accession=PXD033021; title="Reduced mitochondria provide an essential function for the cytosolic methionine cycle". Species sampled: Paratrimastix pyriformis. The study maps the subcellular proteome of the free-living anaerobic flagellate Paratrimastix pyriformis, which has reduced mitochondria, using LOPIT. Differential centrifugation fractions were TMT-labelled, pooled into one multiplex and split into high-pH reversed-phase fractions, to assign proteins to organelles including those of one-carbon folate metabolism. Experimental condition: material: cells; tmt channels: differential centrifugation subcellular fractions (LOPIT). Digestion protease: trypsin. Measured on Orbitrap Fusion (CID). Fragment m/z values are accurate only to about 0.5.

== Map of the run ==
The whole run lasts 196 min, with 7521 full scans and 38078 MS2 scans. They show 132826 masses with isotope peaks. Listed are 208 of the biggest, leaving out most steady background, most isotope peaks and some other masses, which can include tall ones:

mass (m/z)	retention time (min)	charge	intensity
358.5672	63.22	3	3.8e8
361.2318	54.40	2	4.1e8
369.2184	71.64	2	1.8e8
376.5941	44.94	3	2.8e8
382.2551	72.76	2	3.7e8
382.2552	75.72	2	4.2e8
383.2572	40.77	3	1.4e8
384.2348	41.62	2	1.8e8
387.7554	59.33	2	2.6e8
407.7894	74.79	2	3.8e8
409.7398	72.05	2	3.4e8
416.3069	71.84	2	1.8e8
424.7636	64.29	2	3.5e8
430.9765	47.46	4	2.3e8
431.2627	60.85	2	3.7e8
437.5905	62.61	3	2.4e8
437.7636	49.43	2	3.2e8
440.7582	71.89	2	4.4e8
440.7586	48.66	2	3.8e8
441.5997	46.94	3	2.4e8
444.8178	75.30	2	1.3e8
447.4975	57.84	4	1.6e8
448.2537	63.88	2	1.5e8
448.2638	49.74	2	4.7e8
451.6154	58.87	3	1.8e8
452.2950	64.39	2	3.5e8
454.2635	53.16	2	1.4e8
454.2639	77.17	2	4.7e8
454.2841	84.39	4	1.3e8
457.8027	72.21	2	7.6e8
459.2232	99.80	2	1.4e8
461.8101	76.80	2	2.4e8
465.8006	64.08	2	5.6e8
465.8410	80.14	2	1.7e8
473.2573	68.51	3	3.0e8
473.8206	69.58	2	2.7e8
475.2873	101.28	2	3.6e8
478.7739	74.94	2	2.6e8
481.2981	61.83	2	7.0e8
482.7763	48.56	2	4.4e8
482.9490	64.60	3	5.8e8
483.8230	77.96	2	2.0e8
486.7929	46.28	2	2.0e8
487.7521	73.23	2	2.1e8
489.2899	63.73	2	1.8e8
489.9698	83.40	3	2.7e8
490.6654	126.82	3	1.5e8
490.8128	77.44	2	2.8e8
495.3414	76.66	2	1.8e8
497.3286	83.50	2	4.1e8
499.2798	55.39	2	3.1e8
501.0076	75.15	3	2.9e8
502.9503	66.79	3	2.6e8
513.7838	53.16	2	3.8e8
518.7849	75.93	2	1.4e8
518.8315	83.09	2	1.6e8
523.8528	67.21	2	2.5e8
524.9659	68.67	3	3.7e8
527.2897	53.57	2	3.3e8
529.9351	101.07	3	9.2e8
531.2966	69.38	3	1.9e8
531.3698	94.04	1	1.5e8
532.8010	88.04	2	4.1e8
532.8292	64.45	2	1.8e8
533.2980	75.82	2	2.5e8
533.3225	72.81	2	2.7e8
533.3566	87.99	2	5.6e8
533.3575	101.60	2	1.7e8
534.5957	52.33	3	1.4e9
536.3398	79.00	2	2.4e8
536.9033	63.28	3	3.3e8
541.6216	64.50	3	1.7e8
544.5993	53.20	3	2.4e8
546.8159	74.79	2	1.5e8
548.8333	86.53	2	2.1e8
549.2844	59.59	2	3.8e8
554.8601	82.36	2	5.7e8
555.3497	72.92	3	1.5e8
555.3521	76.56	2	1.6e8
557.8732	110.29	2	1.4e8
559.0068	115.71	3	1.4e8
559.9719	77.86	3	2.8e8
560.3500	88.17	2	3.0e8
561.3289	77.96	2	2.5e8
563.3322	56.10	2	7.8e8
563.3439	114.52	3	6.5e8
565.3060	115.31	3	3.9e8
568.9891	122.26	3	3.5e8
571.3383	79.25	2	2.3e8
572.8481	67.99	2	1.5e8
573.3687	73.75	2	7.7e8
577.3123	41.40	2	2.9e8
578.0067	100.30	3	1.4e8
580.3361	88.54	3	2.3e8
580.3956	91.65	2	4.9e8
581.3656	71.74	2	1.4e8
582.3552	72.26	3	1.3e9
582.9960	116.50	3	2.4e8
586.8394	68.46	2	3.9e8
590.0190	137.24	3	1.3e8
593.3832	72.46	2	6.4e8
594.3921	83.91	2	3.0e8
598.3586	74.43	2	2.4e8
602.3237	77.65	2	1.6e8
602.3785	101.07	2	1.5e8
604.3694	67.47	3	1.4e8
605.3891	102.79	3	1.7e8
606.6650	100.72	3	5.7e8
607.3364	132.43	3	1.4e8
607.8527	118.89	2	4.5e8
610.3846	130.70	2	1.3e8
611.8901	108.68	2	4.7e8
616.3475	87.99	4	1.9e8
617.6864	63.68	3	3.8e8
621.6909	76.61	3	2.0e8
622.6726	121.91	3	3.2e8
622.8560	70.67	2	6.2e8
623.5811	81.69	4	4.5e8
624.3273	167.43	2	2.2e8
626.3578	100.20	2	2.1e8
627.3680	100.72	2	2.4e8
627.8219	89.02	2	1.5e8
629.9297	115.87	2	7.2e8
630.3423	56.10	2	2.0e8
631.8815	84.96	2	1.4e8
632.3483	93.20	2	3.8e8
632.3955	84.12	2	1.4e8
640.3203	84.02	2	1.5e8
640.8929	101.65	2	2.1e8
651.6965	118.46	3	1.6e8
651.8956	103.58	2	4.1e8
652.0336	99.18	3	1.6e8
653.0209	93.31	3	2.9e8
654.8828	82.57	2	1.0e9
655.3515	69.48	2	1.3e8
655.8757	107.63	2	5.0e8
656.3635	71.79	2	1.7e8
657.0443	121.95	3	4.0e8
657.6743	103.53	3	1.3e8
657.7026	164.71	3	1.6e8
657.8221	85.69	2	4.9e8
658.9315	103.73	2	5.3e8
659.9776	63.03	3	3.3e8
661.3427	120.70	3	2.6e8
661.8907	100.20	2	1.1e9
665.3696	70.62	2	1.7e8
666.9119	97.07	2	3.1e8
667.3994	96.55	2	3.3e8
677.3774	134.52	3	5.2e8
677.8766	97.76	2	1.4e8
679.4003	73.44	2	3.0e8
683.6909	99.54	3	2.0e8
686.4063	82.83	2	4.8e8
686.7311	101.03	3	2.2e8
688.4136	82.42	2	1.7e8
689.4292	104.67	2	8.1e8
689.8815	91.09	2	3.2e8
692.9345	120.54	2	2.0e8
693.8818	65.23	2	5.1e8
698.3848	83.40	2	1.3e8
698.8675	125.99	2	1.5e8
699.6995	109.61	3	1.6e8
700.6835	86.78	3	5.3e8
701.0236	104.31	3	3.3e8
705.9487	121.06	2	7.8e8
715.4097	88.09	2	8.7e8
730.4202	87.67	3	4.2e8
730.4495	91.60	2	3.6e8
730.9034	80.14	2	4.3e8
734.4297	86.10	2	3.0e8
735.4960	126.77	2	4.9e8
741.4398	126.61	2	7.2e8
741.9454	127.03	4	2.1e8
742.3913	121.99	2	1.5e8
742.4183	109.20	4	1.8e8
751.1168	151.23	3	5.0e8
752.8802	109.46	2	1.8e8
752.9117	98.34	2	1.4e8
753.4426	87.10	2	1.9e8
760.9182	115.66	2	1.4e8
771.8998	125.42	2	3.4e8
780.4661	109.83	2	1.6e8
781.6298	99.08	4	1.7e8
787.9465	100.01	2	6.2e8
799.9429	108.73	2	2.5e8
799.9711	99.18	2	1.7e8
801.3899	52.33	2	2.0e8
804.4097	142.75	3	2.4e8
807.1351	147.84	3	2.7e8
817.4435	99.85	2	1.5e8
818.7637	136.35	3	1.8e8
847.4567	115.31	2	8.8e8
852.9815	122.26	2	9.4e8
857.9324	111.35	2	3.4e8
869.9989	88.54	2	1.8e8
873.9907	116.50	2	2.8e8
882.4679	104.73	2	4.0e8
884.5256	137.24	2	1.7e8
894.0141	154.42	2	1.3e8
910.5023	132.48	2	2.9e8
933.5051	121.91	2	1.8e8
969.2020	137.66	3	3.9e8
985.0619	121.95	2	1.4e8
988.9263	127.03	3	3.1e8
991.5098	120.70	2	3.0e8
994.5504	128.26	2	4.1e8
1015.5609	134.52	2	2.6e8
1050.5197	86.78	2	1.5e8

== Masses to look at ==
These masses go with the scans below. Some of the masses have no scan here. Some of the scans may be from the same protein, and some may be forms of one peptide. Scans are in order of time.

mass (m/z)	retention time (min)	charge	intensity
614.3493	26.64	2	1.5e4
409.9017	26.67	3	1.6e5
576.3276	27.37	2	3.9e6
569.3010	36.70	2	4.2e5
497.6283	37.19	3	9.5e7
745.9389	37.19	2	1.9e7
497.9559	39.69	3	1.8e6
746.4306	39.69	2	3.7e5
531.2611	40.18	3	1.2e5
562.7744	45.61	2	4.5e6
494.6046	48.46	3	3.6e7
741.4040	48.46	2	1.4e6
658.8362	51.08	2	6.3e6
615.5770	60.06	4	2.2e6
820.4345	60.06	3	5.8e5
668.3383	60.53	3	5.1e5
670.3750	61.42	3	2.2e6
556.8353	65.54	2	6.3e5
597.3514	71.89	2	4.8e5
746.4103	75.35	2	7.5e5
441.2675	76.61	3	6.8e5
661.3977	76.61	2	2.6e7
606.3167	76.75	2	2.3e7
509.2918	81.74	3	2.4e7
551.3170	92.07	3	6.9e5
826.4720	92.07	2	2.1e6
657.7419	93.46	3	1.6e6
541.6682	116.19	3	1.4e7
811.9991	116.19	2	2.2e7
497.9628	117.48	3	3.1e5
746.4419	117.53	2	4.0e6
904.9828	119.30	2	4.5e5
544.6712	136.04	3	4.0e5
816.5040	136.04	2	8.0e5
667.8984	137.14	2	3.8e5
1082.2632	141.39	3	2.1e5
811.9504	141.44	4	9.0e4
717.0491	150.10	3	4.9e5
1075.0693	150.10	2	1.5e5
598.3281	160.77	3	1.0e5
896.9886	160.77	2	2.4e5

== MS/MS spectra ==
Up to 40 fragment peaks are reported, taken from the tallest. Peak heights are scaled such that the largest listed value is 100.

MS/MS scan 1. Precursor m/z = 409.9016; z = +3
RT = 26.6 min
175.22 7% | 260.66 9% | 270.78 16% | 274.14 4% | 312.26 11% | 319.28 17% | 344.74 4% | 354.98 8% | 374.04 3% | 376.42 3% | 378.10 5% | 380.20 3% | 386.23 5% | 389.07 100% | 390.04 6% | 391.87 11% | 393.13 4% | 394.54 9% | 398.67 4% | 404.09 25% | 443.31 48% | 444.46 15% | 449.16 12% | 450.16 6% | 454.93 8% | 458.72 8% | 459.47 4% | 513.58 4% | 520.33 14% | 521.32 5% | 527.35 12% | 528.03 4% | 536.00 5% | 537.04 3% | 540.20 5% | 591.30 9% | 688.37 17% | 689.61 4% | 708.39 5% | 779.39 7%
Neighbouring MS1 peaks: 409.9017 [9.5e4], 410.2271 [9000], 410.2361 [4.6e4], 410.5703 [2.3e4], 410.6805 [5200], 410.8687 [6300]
Fragment annotation: y1 +R = 175.22; y2 +H = 312.26; y3 +H = 449.16; y4 +A = 520.33; y4^2+ = 260.66; y5 +A = 591.30; y6 +P = 688.37; y6^2+ = 344.74; y7^2+ +P = 393.13; b2 +(+229.16)-VG = 386.23; b3 +G = 443.31; b4 +P = 540.20; b4^2+ = 270.78; b5^2+ +P = 319.28; b6 +A = 708.39; b6^2+ = 354.98; b7 +A = 779.39; b8^2+ +H = 458.72; b9^2+ +H = 527.35; precursor-H2O^3+ = 404.09; b3 isotope = 444.46; y4 isotope = 521.32
Leading candidate: (+229.16)-VGGPPAAHHR
Certainty: very strong, 99%

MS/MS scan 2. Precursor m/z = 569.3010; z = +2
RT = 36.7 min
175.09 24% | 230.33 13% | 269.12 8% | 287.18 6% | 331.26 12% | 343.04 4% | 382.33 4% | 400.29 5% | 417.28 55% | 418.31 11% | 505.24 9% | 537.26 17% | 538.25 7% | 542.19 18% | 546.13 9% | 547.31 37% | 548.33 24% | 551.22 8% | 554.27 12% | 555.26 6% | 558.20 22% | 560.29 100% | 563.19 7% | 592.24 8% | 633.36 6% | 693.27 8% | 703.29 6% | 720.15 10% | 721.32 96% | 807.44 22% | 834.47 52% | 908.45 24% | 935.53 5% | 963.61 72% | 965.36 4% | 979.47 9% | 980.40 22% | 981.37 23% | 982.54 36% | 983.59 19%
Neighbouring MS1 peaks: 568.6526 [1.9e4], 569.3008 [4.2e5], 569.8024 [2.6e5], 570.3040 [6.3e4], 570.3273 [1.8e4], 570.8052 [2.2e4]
Fragment annotation: y1 +R = 175.09; y3 +IE = 417.28; y4 +E = 546.13; y5 +S = 633.36; y6 +S = 720.15; y7 +S = 807.44; b1 +(+229.16)-T = 331.26; b3 +SS = 505.24; b4 +S = 592.24; b5 +E = 721.32; b6 +I = 834.47; b7 +E = 963.61; y2-NH3 = 287.18; a5 = 693.27; a7 = 935.53; precursor-H2O^2+ = 560.29
Leading candidate: (+229.16)-TSSSEIER
Certainty: very strong, 99%

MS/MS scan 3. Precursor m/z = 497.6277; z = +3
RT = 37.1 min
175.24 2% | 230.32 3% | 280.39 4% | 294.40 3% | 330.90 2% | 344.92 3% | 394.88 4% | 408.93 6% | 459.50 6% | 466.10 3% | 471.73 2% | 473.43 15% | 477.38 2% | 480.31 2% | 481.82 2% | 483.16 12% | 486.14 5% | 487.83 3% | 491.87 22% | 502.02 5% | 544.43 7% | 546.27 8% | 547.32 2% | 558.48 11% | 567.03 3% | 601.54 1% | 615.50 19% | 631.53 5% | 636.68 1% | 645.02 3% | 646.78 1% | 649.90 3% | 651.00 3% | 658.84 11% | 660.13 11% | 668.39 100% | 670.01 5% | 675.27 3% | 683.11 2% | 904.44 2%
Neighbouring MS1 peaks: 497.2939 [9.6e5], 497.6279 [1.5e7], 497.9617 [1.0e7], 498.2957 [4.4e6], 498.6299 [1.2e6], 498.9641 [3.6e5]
Fragment annotation: y5 = 546.27; y6 +E = 675.27; y8 +TQ = 904.44; b1^2+ +(+229.16)-K(+229.16) = 294.40; b2^2+ +T = 344.92; b3^2+ +Q = 408.93; b4^2+ +E = 473.43; b5^2+ +G = 502.02; b6^2+ +I = 558.48; b7^2+ +N = 615.50; b8^2+ +S = 658.84; b8-H2O^2+ = 649.90; precursor-H2O^3+ = 491.87; y5 isotope = 547.32
Leading candidate: (+229.16)-K(+229.16)TQEGINSR
Certainty: very strong, 99%

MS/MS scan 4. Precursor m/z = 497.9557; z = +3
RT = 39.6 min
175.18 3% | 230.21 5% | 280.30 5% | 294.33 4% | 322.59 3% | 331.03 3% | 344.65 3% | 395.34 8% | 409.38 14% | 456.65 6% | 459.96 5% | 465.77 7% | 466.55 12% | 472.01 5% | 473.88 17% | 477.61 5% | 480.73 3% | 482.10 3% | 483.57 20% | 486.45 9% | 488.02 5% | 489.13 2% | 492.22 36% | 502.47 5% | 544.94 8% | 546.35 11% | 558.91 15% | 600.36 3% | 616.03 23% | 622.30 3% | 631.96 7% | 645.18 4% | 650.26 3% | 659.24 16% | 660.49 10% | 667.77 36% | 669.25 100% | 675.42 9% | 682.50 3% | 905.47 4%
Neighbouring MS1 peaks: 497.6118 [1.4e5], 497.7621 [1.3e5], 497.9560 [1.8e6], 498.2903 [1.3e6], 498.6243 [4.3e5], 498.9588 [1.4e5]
Relative to scan 3, this peptide measures about 0.98 Da heavier. Shared peaks include that scan's b1^2+, b3^2+, b4^2+, b5^2+, b6^2+, b8^2+, y5 and y6.
Fragment annotation: y1 +R = 175.18; y5 = 546.35; y6 +E = 675.42; y8 +TQ(+0.98) = 905.47; b1^2+ +(+229.16)-K(+229.16) = 294.33; b3^2+ +TQ(+0.98) = 409.38; b4^2+ +E = 473.88; b5^2+ +G = 502.47; b6^2+ +I = 558.91; b7^2+ +N = 616.03; b8^2+ +S = 659.24; precursor-H2O^3+ = 492.22
Leading candidate: (+229.16)-K(+229.16)TQ(+0.98)EGINSR
Certainty: very strong, 99%

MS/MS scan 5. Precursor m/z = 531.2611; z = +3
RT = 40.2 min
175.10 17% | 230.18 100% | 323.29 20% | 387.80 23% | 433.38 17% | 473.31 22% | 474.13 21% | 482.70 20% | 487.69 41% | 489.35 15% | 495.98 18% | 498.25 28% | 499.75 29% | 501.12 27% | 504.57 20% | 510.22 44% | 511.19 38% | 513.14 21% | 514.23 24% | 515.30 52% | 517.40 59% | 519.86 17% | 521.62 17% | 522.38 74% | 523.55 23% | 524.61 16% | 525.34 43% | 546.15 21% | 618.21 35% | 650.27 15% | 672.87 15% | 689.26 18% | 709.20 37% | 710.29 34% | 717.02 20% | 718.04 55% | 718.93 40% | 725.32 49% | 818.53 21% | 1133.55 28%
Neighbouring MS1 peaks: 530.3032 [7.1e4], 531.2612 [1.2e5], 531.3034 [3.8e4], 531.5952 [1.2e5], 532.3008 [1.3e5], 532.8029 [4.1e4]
Fragment annotation: y1 +R = 175.10; y3^2+ +QR = 230.18; y5^2+ +AD = 323.29; y6^2+ +E = 387.80; y8^2+ +AE = 487.69; b2 +(+229.16)-MQ = 489.35; b3 +E = 618.21; b4 +A = 689.26; b5 +E = 818.53; b7^2+ +EA = 510.22; b8 +D = 1133.55; b10^2+ +QR = 709.20; precursor-H2O^3+ = 525.34
Leading candidate: (+229.16)-MQEAEEADQRR
Certainty: very strong, 99%

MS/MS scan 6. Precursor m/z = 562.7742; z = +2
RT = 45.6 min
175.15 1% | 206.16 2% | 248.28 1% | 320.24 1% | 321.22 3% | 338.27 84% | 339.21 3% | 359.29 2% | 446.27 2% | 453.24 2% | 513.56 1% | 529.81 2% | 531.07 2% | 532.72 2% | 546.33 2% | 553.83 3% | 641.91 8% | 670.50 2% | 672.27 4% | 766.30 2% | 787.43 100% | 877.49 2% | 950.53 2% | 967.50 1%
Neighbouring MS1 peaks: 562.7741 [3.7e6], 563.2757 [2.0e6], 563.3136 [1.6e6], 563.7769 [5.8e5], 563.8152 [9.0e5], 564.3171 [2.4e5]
Fragment annotation: y1 +R = 175.15; y2 +Y = 338.27; y3 +D = 453.24; b1 +(+229.16)-E = 359.29; b2 +S = 446.27; b4 +PE = 672.27; b5 +D = 787.43; y2-H2O = 320.24; y2-NH3 = 321.22; precursor-H2O^2+ = 553.83
Leading candidate: (+229.16)-ESPEDYR
Certainty: very strong, 99%

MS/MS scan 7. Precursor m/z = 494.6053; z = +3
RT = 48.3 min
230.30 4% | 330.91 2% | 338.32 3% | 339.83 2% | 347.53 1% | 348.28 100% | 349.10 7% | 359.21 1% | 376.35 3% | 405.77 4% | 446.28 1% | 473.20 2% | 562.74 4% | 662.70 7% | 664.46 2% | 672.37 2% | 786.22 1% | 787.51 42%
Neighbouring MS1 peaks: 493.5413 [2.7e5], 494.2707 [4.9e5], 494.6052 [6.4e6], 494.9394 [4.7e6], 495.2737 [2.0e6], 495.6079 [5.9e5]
Against scan 6, this peptide measures about 357.26 Da heavier. Shared peaks include that scan's b1, b2, b4 and b5.
Fragment annotation: y1 +K(+229.16) = 376.35; y3^2+ +YR = 348.28; y4^2+ +D = 405.77; b1 +(+229.16)-E = 359.21; b2 +S = 446.28; b4 +PE = 672.37; b5 +D = 787.51
Leading candidate: (+229.16)-ESPEDYRK(+229.16)
Certainty: strong, 90%

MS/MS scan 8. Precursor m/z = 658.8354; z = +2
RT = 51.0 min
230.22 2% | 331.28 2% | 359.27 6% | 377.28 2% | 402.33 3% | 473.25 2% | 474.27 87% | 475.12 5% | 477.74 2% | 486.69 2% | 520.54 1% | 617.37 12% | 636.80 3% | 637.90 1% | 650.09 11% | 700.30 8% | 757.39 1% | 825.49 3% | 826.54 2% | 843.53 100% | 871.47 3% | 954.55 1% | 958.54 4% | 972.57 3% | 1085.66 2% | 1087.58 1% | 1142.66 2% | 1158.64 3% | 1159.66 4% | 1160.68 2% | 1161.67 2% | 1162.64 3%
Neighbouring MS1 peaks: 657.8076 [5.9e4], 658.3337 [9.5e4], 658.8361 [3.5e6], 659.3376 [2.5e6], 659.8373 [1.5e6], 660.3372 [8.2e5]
Fragment annotation: y6 = 617.37; y8 +PE = 843.53; y9 +D = 958.54; b1 +(+229.16)-E = 359.27; b2 +D = 474.27; b4 +PE = 700.30; b5 +G = 757.39; b6 +N = 871.47; b7 +T = 972.57; b8 +L = 1085.66; b9 +G = 1142.66; y8-H2O = 825.49; b7-H2O = 954.55; a1 = 331.28; precursor-H2O^2+ = 650.09; b2 isotope = 475.12
Leading candidate: (+229.16)-EDPEGNTLGR
Certainty: very strong, 99%

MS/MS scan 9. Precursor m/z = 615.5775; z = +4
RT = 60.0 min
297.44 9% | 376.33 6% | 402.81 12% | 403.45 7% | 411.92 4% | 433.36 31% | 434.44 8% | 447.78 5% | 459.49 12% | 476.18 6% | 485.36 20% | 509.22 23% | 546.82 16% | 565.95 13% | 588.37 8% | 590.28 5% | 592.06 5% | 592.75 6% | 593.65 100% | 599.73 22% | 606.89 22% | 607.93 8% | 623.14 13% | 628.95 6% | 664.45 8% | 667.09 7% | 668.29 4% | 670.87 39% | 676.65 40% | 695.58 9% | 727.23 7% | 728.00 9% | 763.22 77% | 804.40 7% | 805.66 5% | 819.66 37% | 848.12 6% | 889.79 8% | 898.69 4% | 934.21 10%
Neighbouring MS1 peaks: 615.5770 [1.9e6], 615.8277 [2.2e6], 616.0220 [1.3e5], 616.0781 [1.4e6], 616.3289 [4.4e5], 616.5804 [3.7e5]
Fragment annotation: y1 +K(+229.16) = 376.33; y2 +G = 433.36; y3^2+ +C(+57.02) = 297.44; y4 +A = 664.45; y6^2+ +GT = 411.92; b5 = 805.66; b5^2+ = 403.45; b10^2+ = 670.87; b12^2+ +LA = 763.22; b12^3+ = 509.22; b13^2+ +L = 819.66; b13^3+ = 546.82; b14^2+ +G = 848.12; b14^3+ = 565.95; b15^2+ +T = 898.69; b15^3+ = 599.73; b16^2+ +A = 934.21; b16^3+ = 623.14; b17^3+ +C(+57.02) = 676.65; b18^3+ +G = 695.58; y6-H2O = 804.40; y3 or b15-H2O^3+ = 593.65; y2 isotope = 434.44
Leading candidate: (+229.16)-TTVHHYSGNNLALGTAC(+57.02)GK(+229.16)
Certainty: very strong, 99%

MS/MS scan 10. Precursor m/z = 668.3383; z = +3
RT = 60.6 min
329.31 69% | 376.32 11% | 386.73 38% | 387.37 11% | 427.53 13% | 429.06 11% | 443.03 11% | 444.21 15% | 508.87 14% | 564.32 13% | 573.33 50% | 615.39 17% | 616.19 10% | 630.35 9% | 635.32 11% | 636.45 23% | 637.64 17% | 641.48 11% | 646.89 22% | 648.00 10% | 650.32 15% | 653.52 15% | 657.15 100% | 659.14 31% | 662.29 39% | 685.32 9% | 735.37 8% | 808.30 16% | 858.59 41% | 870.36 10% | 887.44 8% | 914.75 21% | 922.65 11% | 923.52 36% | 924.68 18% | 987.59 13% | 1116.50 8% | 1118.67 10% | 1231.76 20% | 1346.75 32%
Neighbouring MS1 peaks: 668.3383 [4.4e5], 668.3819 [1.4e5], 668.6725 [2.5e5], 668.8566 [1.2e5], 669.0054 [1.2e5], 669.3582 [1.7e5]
Fragment annotation: y6^2+ = 329.31; y7^2+ +D = 386.73; y8 +D = 887.44; y9^2+ +E = 508.87; y10^2+ +E = 573.33; b4 = 615.39; b7 +GAD = 858.59; b8 +E = 987.59; b9 +E = 1116.50; b10 +D = 1231.76; b11 +D = 1346.75; y10-H2O^2+ = 564.32; y3 or y8^2+ = 444.21; precursor-H2O^3+ = 662.29
Leading candidate: (+229.16)-AQSVGADEEDDGGVLRR
Certainty: very strong, 99%

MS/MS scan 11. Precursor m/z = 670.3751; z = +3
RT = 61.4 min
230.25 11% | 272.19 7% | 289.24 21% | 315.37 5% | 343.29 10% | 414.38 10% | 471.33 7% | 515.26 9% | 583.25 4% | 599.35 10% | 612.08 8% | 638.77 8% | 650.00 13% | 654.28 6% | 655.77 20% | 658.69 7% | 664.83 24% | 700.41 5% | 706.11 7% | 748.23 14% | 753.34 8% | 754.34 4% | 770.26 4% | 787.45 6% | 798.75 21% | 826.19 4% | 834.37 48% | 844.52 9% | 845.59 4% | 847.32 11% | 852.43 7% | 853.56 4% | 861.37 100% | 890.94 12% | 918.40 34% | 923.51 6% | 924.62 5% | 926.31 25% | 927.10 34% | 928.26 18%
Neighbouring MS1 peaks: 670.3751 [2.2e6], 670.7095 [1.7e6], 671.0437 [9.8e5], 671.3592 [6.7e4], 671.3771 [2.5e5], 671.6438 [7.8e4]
Fragment annotation: y2 +NR = 289.24; y4 +PE = 515.26; y11^2+ = 583.25; y13^2+ +SG = 655.77; y14^2+ +T = 706.11; y16^2+ +GQ = 798.75; y17^2+ +A = 834.37; b1 +(+229.16)-I = 343.29; b2 +A = 414.38; b3 +G = 471.33; b4 +Q = 599.35; b5 +T = 700.41; b6 +S = 787.45; b7 +G = 844.52; b14^2+ = 748.23; b16^2+ +PE = 861.37; b17^2+ +N = 918.40; y2-NH3 = 272.19; y5-NH3 = 654.28; a1 = 315.37; b7 isotope = 845.59
Leading candidate: (+229.16)-IAGQTSGPGAAVVRPENR
Certainty: very strong, 99%

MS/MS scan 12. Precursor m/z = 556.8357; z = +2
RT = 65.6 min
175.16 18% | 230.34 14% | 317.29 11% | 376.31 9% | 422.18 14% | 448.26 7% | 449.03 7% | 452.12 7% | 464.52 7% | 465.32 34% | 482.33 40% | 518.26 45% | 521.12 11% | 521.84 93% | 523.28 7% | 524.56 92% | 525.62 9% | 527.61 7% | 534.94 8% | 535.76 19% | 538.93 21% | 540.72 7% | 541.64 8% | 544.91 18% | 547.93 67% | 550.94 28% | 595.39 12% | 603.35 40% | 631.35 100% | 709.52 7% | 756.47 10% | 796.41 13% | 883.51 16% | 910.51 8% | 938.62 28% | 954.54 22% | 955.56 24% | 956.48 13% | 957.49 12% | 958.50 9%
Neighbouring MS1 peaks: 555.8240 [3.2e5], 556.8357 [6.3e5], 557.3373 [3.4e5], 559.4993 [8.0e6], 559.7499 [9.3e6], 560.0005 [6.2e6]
Fragment annotation: y1 +R = 175.16; y4 +PPL = 482.33; y5 +I = 595.39; y6 +N = 709.52; y7 +S = 796.41; b1 +(+229.16)-S = 317.29; b3 +SN = 518.26; b4 +I = 631.35; b7 +PPL = 938.62; y4-NH3 = 465.32; a2 = 376.31; a7 = 910.51; precursor-H2O^2+ = 547.93
Leading candidate: (+229.16)-SSNIPPLR
Certainty: very strong, 99%

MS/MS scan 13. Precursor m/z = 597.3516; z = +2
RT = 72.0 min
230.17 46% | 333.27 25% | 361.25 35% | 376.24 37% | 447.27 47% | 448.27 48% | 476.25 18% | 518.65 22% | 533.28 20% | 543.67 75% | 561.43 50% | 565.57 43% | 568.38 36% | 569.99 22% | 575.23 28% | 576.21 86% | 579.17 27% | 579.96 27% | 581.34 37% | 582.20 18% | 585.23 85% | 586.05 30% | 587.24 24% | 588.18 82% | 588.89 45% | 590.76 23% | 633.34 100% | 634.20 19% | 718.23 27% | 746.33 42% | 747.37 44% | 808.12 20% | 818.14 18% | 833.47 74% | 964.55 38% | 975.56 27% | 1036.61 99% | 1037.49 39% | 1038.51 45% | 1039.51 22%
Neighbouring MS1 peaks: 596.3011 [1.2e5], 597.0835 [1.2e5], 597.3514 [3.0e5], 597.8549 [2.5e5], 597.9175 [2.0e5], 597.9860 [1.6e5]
Fragment annotation: no assignments
Leading candidate: no confident match

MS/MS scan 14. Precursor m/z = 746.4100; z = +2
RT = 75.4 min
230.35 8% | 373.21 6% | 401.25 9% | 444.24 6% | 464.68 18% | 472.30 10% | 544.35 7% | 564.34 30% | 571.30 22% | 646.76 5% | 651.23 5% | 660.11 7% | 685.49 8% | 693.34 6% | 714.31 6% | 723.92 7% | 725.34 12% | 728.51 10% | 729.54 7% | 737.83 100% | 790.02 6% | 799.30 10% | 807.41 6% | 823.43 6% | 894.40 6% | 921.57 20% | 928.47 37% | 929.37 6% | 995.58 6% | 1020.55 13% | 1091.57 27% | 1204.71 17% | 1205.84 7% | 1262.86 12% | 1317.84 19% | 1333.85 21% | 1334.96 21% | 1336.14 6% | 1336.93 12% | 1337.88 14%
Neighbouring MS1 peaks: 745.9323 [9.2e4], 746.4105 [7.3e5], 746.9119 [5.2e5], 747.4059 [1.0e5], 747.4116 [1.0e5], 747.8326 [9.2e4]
Fragment annotation: y4 = 564.34; y5 +E = 693.34; y6 +N = 807.41; y7 +N = 921.57; y8 +V = 1020.55; b3 +(+229.16)-GNA = 472.30; b4 +V = 571.30; b5 +N = 685.49; b6 +N = 799.30; b7 +E = 928.47; b9 +YI = 1204.71; b10 +L = 1317.84; a2 = 373.21; a3 = 444.24; b2 or y3 = 401.25; y9 or b8 = 1091.57; precursor-H2O^2+ = 737.83; b7 isotope = 929.37; b9 isotope = 1205.84
Leading candidate: (+229.16)-GNAVNNEYILR
Certainty: very strong, 99%

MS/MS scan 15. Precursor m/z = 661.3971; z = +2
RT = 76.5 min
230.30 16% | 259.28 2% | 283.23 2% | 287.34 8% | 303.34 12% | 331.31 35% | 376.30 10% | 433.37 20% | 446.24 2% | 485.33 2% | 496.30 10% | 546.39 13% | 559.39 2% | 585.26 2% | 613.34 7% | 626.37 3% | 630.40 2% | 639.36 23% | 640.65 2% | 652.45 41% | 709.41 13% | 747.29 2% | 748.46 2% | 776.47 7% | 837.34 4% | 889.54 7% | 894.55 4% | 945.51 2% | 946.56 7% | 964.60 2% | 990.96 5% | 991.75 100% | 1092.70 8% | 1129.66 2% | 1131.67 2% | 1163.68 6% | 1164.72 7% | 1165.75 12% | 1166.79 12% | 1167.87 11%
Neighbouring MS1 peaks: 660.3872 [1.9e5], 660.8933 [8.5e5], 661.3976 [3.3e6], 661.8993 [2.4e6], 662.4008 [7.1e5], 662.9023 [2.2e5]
Fragment annotation: y1 +K(+229.16) = 376.30; y2 +G = 433.37; y3 +L = 546.39; y4 +Y = 709.41; y6 +GQ = 894.55; y7 +P = 991.75; y7^2+ = 496.30; b1 +(+229.16)-T = 331.31; b3 +PG = 485.33; b4 +Q = 613.34; b5 +Y = 776.47; b6 +L = 889.54; b7 +G = 946.56; a1 = 303.34; precursor-H2O^2+ = 652.45
Leading candidate: (+229.16)-TPGQYLGK(+229.16)
Certainty: very strong, 99%

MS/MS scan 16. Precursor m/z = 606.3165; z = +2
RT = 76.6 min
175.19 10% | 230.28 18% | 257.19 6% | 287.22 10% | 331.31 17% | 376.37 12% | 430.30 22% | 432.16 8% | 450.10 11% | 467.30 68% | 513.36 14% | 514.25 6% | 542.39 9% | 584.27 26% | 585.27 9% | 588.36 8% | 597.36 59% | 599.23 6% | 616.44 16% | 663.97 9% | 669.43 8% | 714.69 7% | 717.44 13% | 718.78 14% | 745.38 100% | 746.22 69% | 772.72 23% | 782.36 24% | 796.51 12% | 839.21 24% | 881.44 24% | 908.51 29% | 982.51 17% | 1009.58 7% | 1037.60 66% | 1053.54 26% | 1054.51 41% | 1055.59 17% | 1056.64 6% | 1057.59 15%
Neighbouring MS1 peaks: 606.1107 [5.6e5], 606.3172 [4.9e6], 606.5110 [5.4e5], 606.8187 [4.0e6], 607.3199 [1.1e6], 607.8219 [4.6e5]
Fragment annotation: y1 +R = 175.19; y3 +YE = 467.30; y5 +WE = 782.36; y6 +V = 881.44; b1 +(+229.16)-T = 331.31; b2 +V = 430.30; b3 +W = 616.44; b4 +E = 745.38; b5 +Y = 908.51; b6 +E = 1037.60; y2-NH3 = 287.22; y6-H2O^2+ = 432.16; a3 = 588.36; a4 = 717.44; a6 = 1009.58; precursor-H2O^2+ = 597.36
Leading candidate: (+229.16)-TVWEYER
Certainty: very strong, 99%

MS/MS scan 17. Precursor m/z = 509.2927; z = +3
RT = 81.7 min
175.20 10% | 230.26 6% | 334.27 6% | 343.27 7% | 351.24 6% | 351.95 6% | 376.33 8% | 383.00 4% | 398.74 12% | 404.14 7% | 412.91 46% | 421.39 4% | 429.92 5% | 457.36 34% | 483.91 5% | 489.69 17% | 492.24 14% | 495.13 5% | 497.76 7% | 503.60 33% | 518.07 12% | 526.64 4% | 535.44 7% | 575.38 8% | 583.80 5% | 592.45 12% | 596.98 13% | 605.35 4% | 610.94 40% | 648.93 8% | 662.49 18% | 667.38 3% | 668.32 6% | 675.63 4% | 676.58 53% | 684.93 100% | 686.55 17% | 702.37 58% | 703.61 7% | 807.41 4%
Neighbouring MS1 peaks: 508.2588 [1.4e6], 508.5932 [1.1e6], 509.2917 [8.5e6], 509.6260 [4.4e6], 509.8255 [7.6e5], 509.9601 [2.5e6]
Fragment annotation: y1 +R = 175.20; y3 +WM = 492.24; y4 +I = 605.35; y5 +P = 702.37; y5^2+ = 351.95; y6^2+ +R = 429.92; y8^2+ +PN = 535.44; y9^2+ +N = 592.45; b1 +(+229.16)-I = 343.27; b2 +N = 457.36; b4 +PN = 668.32; b5^2+ +R = 412.91; b7^2+ +PI = 518.07; b8^2+ +W = 610.94; b9^2+ +M = 676.58; b9-H2O^2+ = 667.38; precursor-H2O^3+ = 503.60
Leading candidate: (+229.16)-INPNRPIWMR
Certainty: very strong, 99%

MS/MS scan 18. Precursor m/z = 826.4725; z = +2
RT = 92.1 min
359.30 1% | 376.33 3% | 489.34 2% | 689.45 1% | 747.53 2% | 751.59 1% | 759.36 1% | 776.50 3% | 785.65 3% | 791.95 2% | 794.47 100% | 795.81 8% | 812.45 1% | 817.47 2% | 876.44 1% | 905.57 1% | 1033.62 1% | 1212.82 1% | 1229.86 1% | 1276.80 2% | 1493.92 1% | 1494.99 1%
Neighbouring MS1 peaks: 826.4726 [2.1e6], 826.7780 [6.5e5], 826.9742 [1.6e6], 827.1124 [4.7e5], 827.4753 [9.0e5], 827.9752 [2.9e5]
Fragment annotation: y1 +K(+229.16) = 376.33; y2 +L = 489.34; y4 +SL = 689.45; y5 +S = 776.50; b5 = 876.44; precursor-H2O^2+ = 817.47
Leading candidate: (+229.16)-EM(+15.99)LQESSLLK(+229.16)
Certainty: strong, 90%

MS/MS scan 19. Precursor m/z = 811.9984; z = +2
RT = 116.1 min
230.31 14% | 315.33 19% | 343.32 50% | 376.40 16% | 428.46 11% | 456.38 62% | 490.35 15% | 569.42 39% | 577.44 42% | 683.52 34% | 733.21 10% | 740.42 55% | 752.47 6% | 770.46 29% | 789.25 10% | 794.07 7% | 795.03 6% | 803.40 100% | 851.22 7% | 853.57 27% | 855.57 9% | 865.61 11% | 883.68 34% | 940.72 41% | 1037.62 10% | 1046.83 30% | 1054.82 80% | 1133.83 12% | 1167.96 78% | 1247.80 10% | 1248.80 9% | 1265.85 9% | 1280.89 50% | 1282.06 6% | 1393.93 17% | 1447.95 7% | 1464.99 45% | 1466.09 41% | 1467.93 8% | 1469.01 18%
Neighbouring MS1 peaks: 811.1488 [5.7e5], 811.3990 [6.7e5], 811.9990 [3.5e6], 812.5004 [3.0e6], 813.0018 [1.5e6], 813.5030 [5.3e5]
Fragment annotation: y1 +K(+229.16) = 376.40; y2 +N = 490.35; y3 +S = 577.44; y4 +Y = 740.42; y5 +L = 853.57; y6 +S = 940.72; y7 +N = 1054.82; y8 +I = 1167.96; y9 +I = 1280.89; b1 +(+229.16)-L = 343.32; b2 +I = 456.38; b3 +I = 569.42; b4 +N = 683.52; b5 +S = 770.46; b6 +L = 883.68; b7 +Y = 1046.83; b8 +S = 1133.83; b9 +N = 1247.80; y7-NH3 = 1037.62; b5-H2O = 752.47; b6-H2O = 865.61; a1 = 315.33; a2 = 428.46; a6 = 855.57; precursor-H2O^2+ = 803.40; b9 isotope = 1248.80; y9 isotope = 1282.06
Leading candidate: (+229.16)-LIINSLYSNK(+229.16)
Certainty: very strong, 99%

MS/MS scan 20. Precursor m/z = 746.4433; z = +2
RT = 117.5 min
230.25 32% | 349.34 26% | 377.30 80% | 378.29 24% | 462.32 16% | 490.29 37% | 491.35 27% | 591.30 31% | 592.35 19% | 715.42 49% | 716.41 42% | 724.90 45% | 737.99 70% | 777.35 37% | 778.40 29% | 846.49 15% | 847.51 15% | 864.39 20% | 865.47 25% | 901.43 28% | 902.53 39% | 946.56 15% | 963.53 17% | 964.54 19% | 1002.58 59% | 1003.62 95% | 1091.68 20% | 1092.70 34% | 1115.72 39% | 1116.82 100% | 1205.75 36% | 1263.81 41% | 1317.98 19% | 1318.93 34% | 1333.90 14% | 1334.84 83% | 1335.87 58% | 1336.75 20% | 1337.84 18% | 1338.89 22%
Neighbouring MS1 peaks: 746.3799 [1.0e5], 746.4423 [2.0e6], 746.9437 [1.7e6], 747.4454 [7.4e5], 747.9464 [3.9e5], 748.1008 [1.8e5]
Fragment annotation: y6 = 715.42; y8 +GE = 901.43; y9 +T = 1002.58; y10 +I = 1115.72; b1 +(+229.16)-F = 377.30; b2 +I = 490.29; b3 +T = 591.30; b5 +GE = 777.35; b6 +S = 864.39; b7 +V = 963.53; b8 +Q = 1091.68; b10 +LL = 1317.98; b6-H2O = 846.49; a2 = 462.32; a1 or y6-H2O^2+ = 349.34; b1 isotope = 378.29
Leading candidate: (+229.16)-FITGESVQLLR
Certainty: very strong, 99%

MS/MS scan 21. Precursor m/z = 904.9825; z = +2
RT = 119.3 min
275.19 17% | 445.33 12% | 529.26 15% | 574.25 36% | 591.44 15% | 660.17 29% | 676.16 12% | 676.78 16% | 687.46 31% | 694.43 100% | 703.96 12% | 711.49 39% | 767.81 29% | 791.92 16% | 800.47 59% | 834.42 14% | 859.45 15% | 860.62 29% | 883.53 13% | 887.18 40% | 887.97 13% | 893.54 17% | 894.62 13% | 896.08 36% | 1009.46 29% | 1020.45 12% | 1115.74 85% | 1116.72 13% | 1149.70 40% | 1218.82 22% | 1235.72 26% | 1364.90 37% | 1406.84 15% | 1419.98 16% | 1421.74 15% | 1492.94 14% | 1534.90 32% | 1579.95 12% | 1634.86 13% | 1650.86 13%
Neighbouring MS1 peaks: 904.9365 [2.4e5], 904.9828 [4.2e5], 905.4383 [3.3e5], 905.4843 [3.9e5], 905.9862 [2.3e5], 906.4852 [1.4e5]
Fragment annotation: y5 = 694.43; y8 +SLD = 1009.46; y10 +LI = 1235.72; y11 +E = 1364.90; y12 +G = 1421.74; y12^2+ = 711.49; y13 +A = 1492.94; b3 +(+229.16)-SAG = 445.33; b4 +E = 574.25; b5 +L = 687.46; b6 +I = 800.47; b9 +SLD = 1115.74; b11 +QY = 1406.84; b13 +VE = 1634.86; a7 = 859.45; precursor-H2O^2+ = 896.08; b9 isotope = 1116.72
Leading candidate: (+229.16)-SAGELISLDQYVER
Certainty: very strong, 99%

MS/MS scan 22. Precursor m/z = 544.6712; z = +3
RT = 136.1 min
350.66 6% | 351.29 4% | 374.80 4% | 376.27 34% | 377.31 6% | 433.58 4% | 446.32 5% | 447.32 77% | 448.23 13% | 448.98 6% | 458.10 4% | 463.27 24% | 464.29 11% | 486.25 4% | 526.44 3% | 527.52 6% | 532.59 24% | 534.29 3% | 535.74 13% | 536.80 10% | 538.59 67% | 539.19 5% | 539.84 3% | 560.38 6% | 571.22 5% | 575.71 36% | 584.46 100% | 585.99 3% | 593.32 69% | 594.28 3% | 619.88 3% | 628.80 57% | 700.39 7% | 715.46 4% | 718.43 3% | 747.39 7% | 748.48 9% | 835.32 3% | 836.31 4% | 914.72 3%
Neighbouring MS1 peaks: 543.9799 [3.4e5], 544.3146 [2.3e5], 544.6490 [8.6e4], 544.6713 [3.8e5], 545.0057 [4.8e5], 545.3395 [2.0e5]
Fragment annotation: y1 +K(+229.16) = 376.27; y2 +A = 447.32; y3 +I = 560.38; y5 +GT = 718.43; b4 = 700.39; b7^2+ +TLG = 486.25; b9^2+ +TI = 593.32; b10^2+ +A = 628.80; b9-H2O^2+ = 584.46; b10-H2O^2+ = 619.88; precursor-H2O^3+ = 538.59; y1 isotope = 377.31; y2 isotope = 448.23
Leading candidate: (+229.16)-DLIETLGTIAK(+229.16)
Certainty: very strong, 99%

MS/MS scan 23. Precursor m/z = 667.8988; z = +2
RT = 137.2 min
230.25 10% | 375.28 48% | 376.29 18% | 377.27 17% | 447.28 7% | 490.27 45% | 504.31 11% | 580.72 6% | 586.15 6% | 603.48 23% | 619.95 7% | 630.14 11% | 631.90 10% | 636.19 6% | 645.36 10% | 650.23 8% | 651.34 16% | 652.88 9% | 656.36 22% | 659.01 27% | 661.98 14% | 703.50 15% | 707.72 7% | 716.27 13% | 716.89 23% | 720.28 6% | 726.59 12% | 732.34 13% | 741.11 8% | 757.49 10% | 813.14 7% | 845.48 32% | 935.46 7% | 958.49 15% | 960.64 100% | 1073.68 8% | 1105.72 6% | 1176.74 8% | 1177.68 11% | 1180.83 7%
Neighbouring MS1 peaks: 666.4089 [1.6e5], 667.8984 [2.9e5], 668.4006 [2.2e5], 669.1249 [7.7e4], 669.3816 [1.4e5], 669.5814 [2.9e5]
Fragment annotation: y3 +ISR = 375.28; y6 +LED = 732.34; y7 +L = 845.48; y8 +L = 958.49; b3 +(+229.16)-FLL = 603.48; b4 +L = 716.27; b6 +ED = 960.64; b7 +I = 1073.68; y4 or b2 = 490.27; precursor-H2O^2+ = 659.01
Leading candidate: (+229.16)-FLLLEDISR
Certainty: moderate, 80%
Competing matches: (+229.16)-FLILEDVTR (very weak, 5%)
Another sequence also explains some of the peaks.

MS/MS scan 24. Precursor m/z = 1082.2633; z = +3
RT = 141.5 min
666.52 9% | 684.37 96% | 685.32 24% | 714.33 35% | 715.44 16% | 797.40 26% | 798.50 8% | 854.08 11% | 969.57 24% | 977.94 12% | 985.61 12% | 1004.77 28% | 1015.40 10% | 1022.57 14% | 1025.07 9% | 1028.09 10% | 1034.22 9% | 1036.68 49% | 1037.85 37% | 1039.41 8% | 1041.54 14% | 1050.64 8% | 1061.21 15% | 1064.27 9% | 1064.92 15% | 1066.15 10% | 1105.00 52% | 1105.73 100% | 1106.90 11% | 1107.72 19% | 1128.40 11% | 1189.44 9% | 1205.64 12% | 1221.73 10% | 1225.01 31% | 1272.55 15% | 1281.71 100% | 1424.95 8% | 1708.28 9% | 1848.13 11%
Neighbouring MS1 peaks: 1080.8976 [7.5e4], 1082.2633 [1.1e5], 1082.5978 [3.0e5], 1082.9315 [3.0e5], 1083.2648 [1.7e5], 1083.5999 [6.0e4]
Fragment annotation: y6 = 684.37; y7 +I = 797.40; y10 +PAA = 1036.68; y11 +A = 1107.72; y12 +N = 1221.73; b6 = 714.33; b9 +PSA = 969.57; b13 = 1281.71; b18^2+ = 854.08; b23^2+ = 1105.00; b25^2+ +PA = 1189.44; b26^2+ +A = 1225.01; y6-H2O = 666.52; y22-H2O^2+ = 1050.64; y6 isotope = 685.32; b6 isotope = 715.44; y7 isotope = 798.50; y10 isotope = 1037.85
Leading candidate: (+229.16)-ALGATAPSAASGPAAGLIESTNAPAAIPVEIAR
Certainty: strong, 90%

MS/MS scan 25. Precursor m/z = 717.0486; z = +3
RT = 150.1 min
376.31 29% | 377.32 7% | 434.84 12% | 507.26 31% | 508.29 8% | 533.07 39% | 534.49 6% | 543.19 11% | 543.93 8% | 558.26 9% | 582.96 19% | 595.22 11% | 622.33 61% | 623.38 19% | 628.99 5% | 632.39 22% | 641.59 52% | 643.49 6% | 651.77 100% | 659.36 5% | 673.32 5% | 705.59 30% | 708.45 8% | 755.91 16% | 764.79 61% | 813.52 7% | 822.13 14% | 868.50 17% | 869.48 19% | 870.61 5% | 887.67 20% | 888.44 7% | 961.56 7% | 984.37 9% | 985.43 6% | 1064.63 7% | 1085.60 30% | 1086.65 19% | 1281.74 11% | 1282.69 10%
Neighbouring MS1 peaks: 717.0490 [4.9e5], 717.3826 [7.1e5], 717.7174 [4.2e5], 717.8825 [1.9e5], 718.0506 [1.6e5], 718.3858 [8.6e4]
Fragment annotation: y1 +K(+229.16) = 376.31; y2 +M = 507.26; y3 +N(+0.98) = 622.33; y5 +FV = 868.50; y5^2+ = 434.84; y7 +PV = 1064.63; y7^2+ = 533.07; b5 = 869.48; b6 +D = 984.37; b7 +T = 1085.60; b7^2+ = 543.19; b9 +PV = 1281.74; b9^2+ = 641.59; b11^2+ +FV = 764.79; b12^2+ +N(+0.98) = 822.13; b13^2+ +M = 887.67; b7-H2O^2+ = 534.49; b8-H2O^2+ = 582.96; y1 isotope = 377.32; y2 isotope = 508.29; y3 isotope = 623.38; b5 isotope = 870.61; b6 isotope = 985.43; b7 isotope = 1086.65; b9 isotope = 1282.69
Leading candidate: (+229.16)-YSEFLDTPVFVN(+0.98)MK(+229.16)
Certainty: very strong, 98%

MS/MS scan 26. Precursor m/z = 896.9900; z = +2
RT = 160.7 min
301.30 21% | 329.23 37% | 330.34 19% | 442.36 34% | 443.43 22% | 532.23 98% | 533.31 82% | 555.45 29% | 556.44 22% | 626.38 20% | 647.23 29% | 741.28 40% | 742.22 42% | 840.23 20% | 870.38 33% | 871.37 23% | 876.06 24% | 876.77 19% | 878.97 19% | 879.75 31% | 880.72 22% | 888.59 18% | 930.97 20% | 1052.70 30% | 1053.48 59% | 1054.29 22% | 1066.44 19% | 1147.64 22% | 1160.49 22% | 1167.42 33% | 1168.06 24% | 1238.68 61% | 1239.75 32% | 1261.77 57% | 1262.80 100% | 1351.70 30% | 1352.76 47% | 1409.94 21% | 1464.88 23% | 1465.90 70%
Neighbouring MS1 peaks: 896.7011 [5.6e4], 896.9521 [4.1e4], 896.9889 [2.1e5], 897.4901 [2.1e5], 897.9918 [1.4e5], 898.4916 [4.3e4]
Fragment annotation: y4 = 532.23; y5 +D = 647.23; y8 +EFE = 1052.70; y9 +D = 1167.42; y10 +A = 1238.68; y11 +I = 1351.70; y12 +L = 1464.88; b1 +(+229.16)-V = 329.23; b2 +L = 442.36; b3 +I = 555.45; b4 +A = 626.38; b5 +D = 741.28; b6 +E = 870.38; b9 +FED = 1261.77; a1 = 301.30; b6 isotope = 871.37; y10 isotope = 1239.75
Leading candidate: (+229.16)-VLIADEFEDFLPR
Certainty: very strong, 99%

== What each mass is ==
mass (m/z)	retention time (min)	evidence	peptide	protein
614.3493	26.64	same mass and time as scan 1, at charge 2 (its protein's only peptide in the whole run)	(+229.16)-VGGPPAAHHR	Uncharacterized protein (A0ABQ8UMT5) (rests on one peptide)
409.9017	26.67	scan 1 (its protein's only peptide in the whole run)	(+229.16)-VGGPPAAHHR	Uncharacterized protein (A0ABQ8UMT5) (rests on one peptide)
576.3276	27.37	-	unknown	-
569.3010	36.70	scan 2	(+229.16)-TSSSEIER	RRM domain-containing protein (A0ABQ8UEJ0)
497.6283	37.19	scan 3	(+229.16)-K(+229.16)TQEGINSR	60S ribosomal protein L30 (A0ABQ8UCE6)
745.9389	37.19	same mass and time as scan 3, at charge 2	(+229.16)-K(+229.16)TQEGINSR	60S ribosomal protein L30 (A0ABQ8UCE6)
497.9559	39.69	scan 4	(+229.16)-K(+229.16)TQ(+0.98)EGINSR	60S ribosomal protein L30 (A0ABQ8UCE6)
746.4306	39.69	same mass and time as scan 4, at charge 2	(+229.16)-K(+229.16)TQ(+0.98)EGINSR	60S ribosomal protein L30 (A0ABQ8UCE6)
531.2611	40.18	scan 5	(+229.16)-MQEAEEADQRR	Calpain-type cysteine protease ADL1 (A0ABQ8V085)
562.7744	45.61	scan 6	(+229.16)-ESPEDYR	Endoplasmin (A0ABQ8UPP2)
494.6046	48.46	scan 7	(+229.16)-ESPEDYRK(+229.16)	Endoplasmin (A0ABQ8UPP2)
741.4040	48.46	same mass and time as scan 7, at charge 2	(+229.16)-ESPEDYRK(+229.16)	Endoplasmin (A0ABQ8UPP2)
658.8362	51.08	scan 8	(+229.16)-EDPEGNTLGR	Endoplasmin (A0ABQ8UPP2)
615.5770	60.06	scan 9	(+229.16)-TTVHHYSGNNLALGTAC(+57.02)GK(+229.16)	60S ribosomal protein L30 (A0ABQ8UCE6)
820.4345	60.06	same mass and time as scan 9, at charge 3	(+229.16)-TTVHHYSGNNLALGTAC(+57.02)GK(+229.16)	60S ribosomal protein L30 (A0ABQ8UCE6)
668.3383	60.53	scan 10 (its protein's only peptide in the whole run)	(+229.16)-AQSVGADEEDDGGVLRR	UPF0769 protein C21orf59 (A0ABQ8UFH2) (rests on one peptide)
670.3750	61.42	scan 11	(+229.16)-IAGQTSGPGAAVVRPENR	Calpain-type cysteine protease ADL1 (A0ABQ8V085)
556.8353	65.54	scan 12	(+229.16)-SSNIPPLR	60S ribosomal protein L30 (A0ABQ8UCE6)
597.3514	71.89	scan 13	unknown	-
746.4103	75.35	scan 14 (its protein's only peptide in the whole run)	(+229.16)-GNAVNNEYILR	Glycosyltransferase (A0ABQ8UPG6) (rests on one peptide)
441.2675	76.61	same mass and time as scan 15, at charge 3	(+229.16)-TPGQYLGK(+229.16)	RRM domain-containing protein (A0ABQ8UEJ0)
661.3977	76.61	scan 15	(+229.16)-TPGQYLGK(+229.16)	RRM domain-containing protein (A0ABQ8UEJ0)
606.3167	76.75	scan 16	(+229.16)-TVWEYER	Endoplasmin (A0ABQ8UPP2)
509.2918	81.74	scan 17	(+229.16)-INPNRPIWMR	Endoplasmin (A0ABQ8UPP2)
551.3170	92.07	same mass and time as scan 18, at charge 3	(+229.16)-EM(+15.99)LQESSLLK(+229.16)	Endoplasmin (A0ABQ8UPP2)
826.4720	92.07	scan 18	(+229.16)-EM(+15.99)LQESSLLK(+229.16)	Endoplasmin (A0ABQ8UPP2)
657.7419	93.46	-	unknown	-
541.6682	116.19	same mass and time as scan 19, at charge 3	(+229.16)-LIINSLYSNK(+229.16)	Endoplasmin (A0ABQ8UPP2)
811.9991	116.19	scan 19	(+229.16)-LIINSLYSNK(+229.16)	Endoplasmin (A0ABQ8UPP2)
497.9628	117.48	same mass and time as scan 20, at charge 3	(+229.16)-FITGESVQLLR	Endoplasmin (A0ABQ8UPP2)
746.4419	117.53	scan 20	(+229.16)-FITGESVQLLR	Endoplasmin (A0ABQ8UPP2)
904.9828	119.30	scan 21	(+229.16)-SAGELISLDQYVER	Endoplasmin (A0ABQ8UPP2)
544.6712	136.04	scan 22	(+229.16)-DLIETLGTIAK(+229.16)	Endoplasmin (A0ABQ8UPP2)
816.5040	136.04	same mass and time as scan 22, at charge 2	(+229.16)-DLIETLGTIAK(+229.16)	Endoplasmin (A0ABQ8UPP2)
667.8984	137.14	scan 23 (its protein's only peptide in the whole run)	(+229.16)-FLLLEDISR (uncertain)	PAS domain S-box protein (A0ABQ8UG91), if the peptide is right (rests on one peptide)
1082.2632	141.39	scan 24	(+229.16)-ALGATAPSAASGPAAGLIESTNAPAAIPVEIAR	Calpain-type cysteine protease ADL1 (A0ABQ8V085)
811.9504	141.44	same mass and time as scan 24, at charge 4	(+229.16)-ALGATAPSAASGPAAGLIESTNAPAAIPVEIAR	Calpain-type cysteine protease ADL1 (A0ABQ8V085)
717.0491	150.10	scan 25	(+229.16)-YSEFLDTPVFVN(+0.98)MK(+229.16)	Endoplasmin (A0ABQ8UPP2)
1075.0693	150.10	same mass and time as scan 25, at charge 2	(+229.16)-YSEFLDTPVFVN(+0.98)MK(+229.16)	Endoplasmin (A0ABQ8UPP2)
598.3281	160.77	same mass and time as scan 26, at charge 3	(+229.16)-VLIADEFEDFLPR	Endoplasmin (A0ABQ8UPP2)
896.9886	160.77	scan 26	(+229.16)-VLIADEFEDFLPR	Endoplasmin (A0ABQ8UPP2)

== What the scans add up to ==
- Scans 2 and 15: 2 peptides of RRM domain-containing protein (PAPYR_6800, A0ABQ8UEJ0). These scans cover residues 447-454 and 522-529 of its 1067 residues.
- Scans 3, 4, 9 and 12: 3 peptides of 60S ribosomal protein L30 (PAPYR_9459, A0ABQ8UCE6). These scans cover residues 11-19, 51-58 and 71-89 of its 111 residues.
- Scans 5, 11 and 24: 3 peptides of Calpain-type cysteine protease ADL1 (PAPYR_1126, A0ABQ8V085). These scans cover residues 890-922, 1313-1323 and 1620-1637 of its 2123 residues.
- Scans 6, 7, 8, 16, 17, 18, 19, 20, 21, 22, 25 and 26: 12 peptides of Endoplasmin (PAPYR_2601, A0ABQ8UPP2). These scans cover residues 40-49, 112-122, 184-193, 265-278, 333-349, 407-419, 440-449, 470-477, 511-524 and 534-544 of its 706 residues.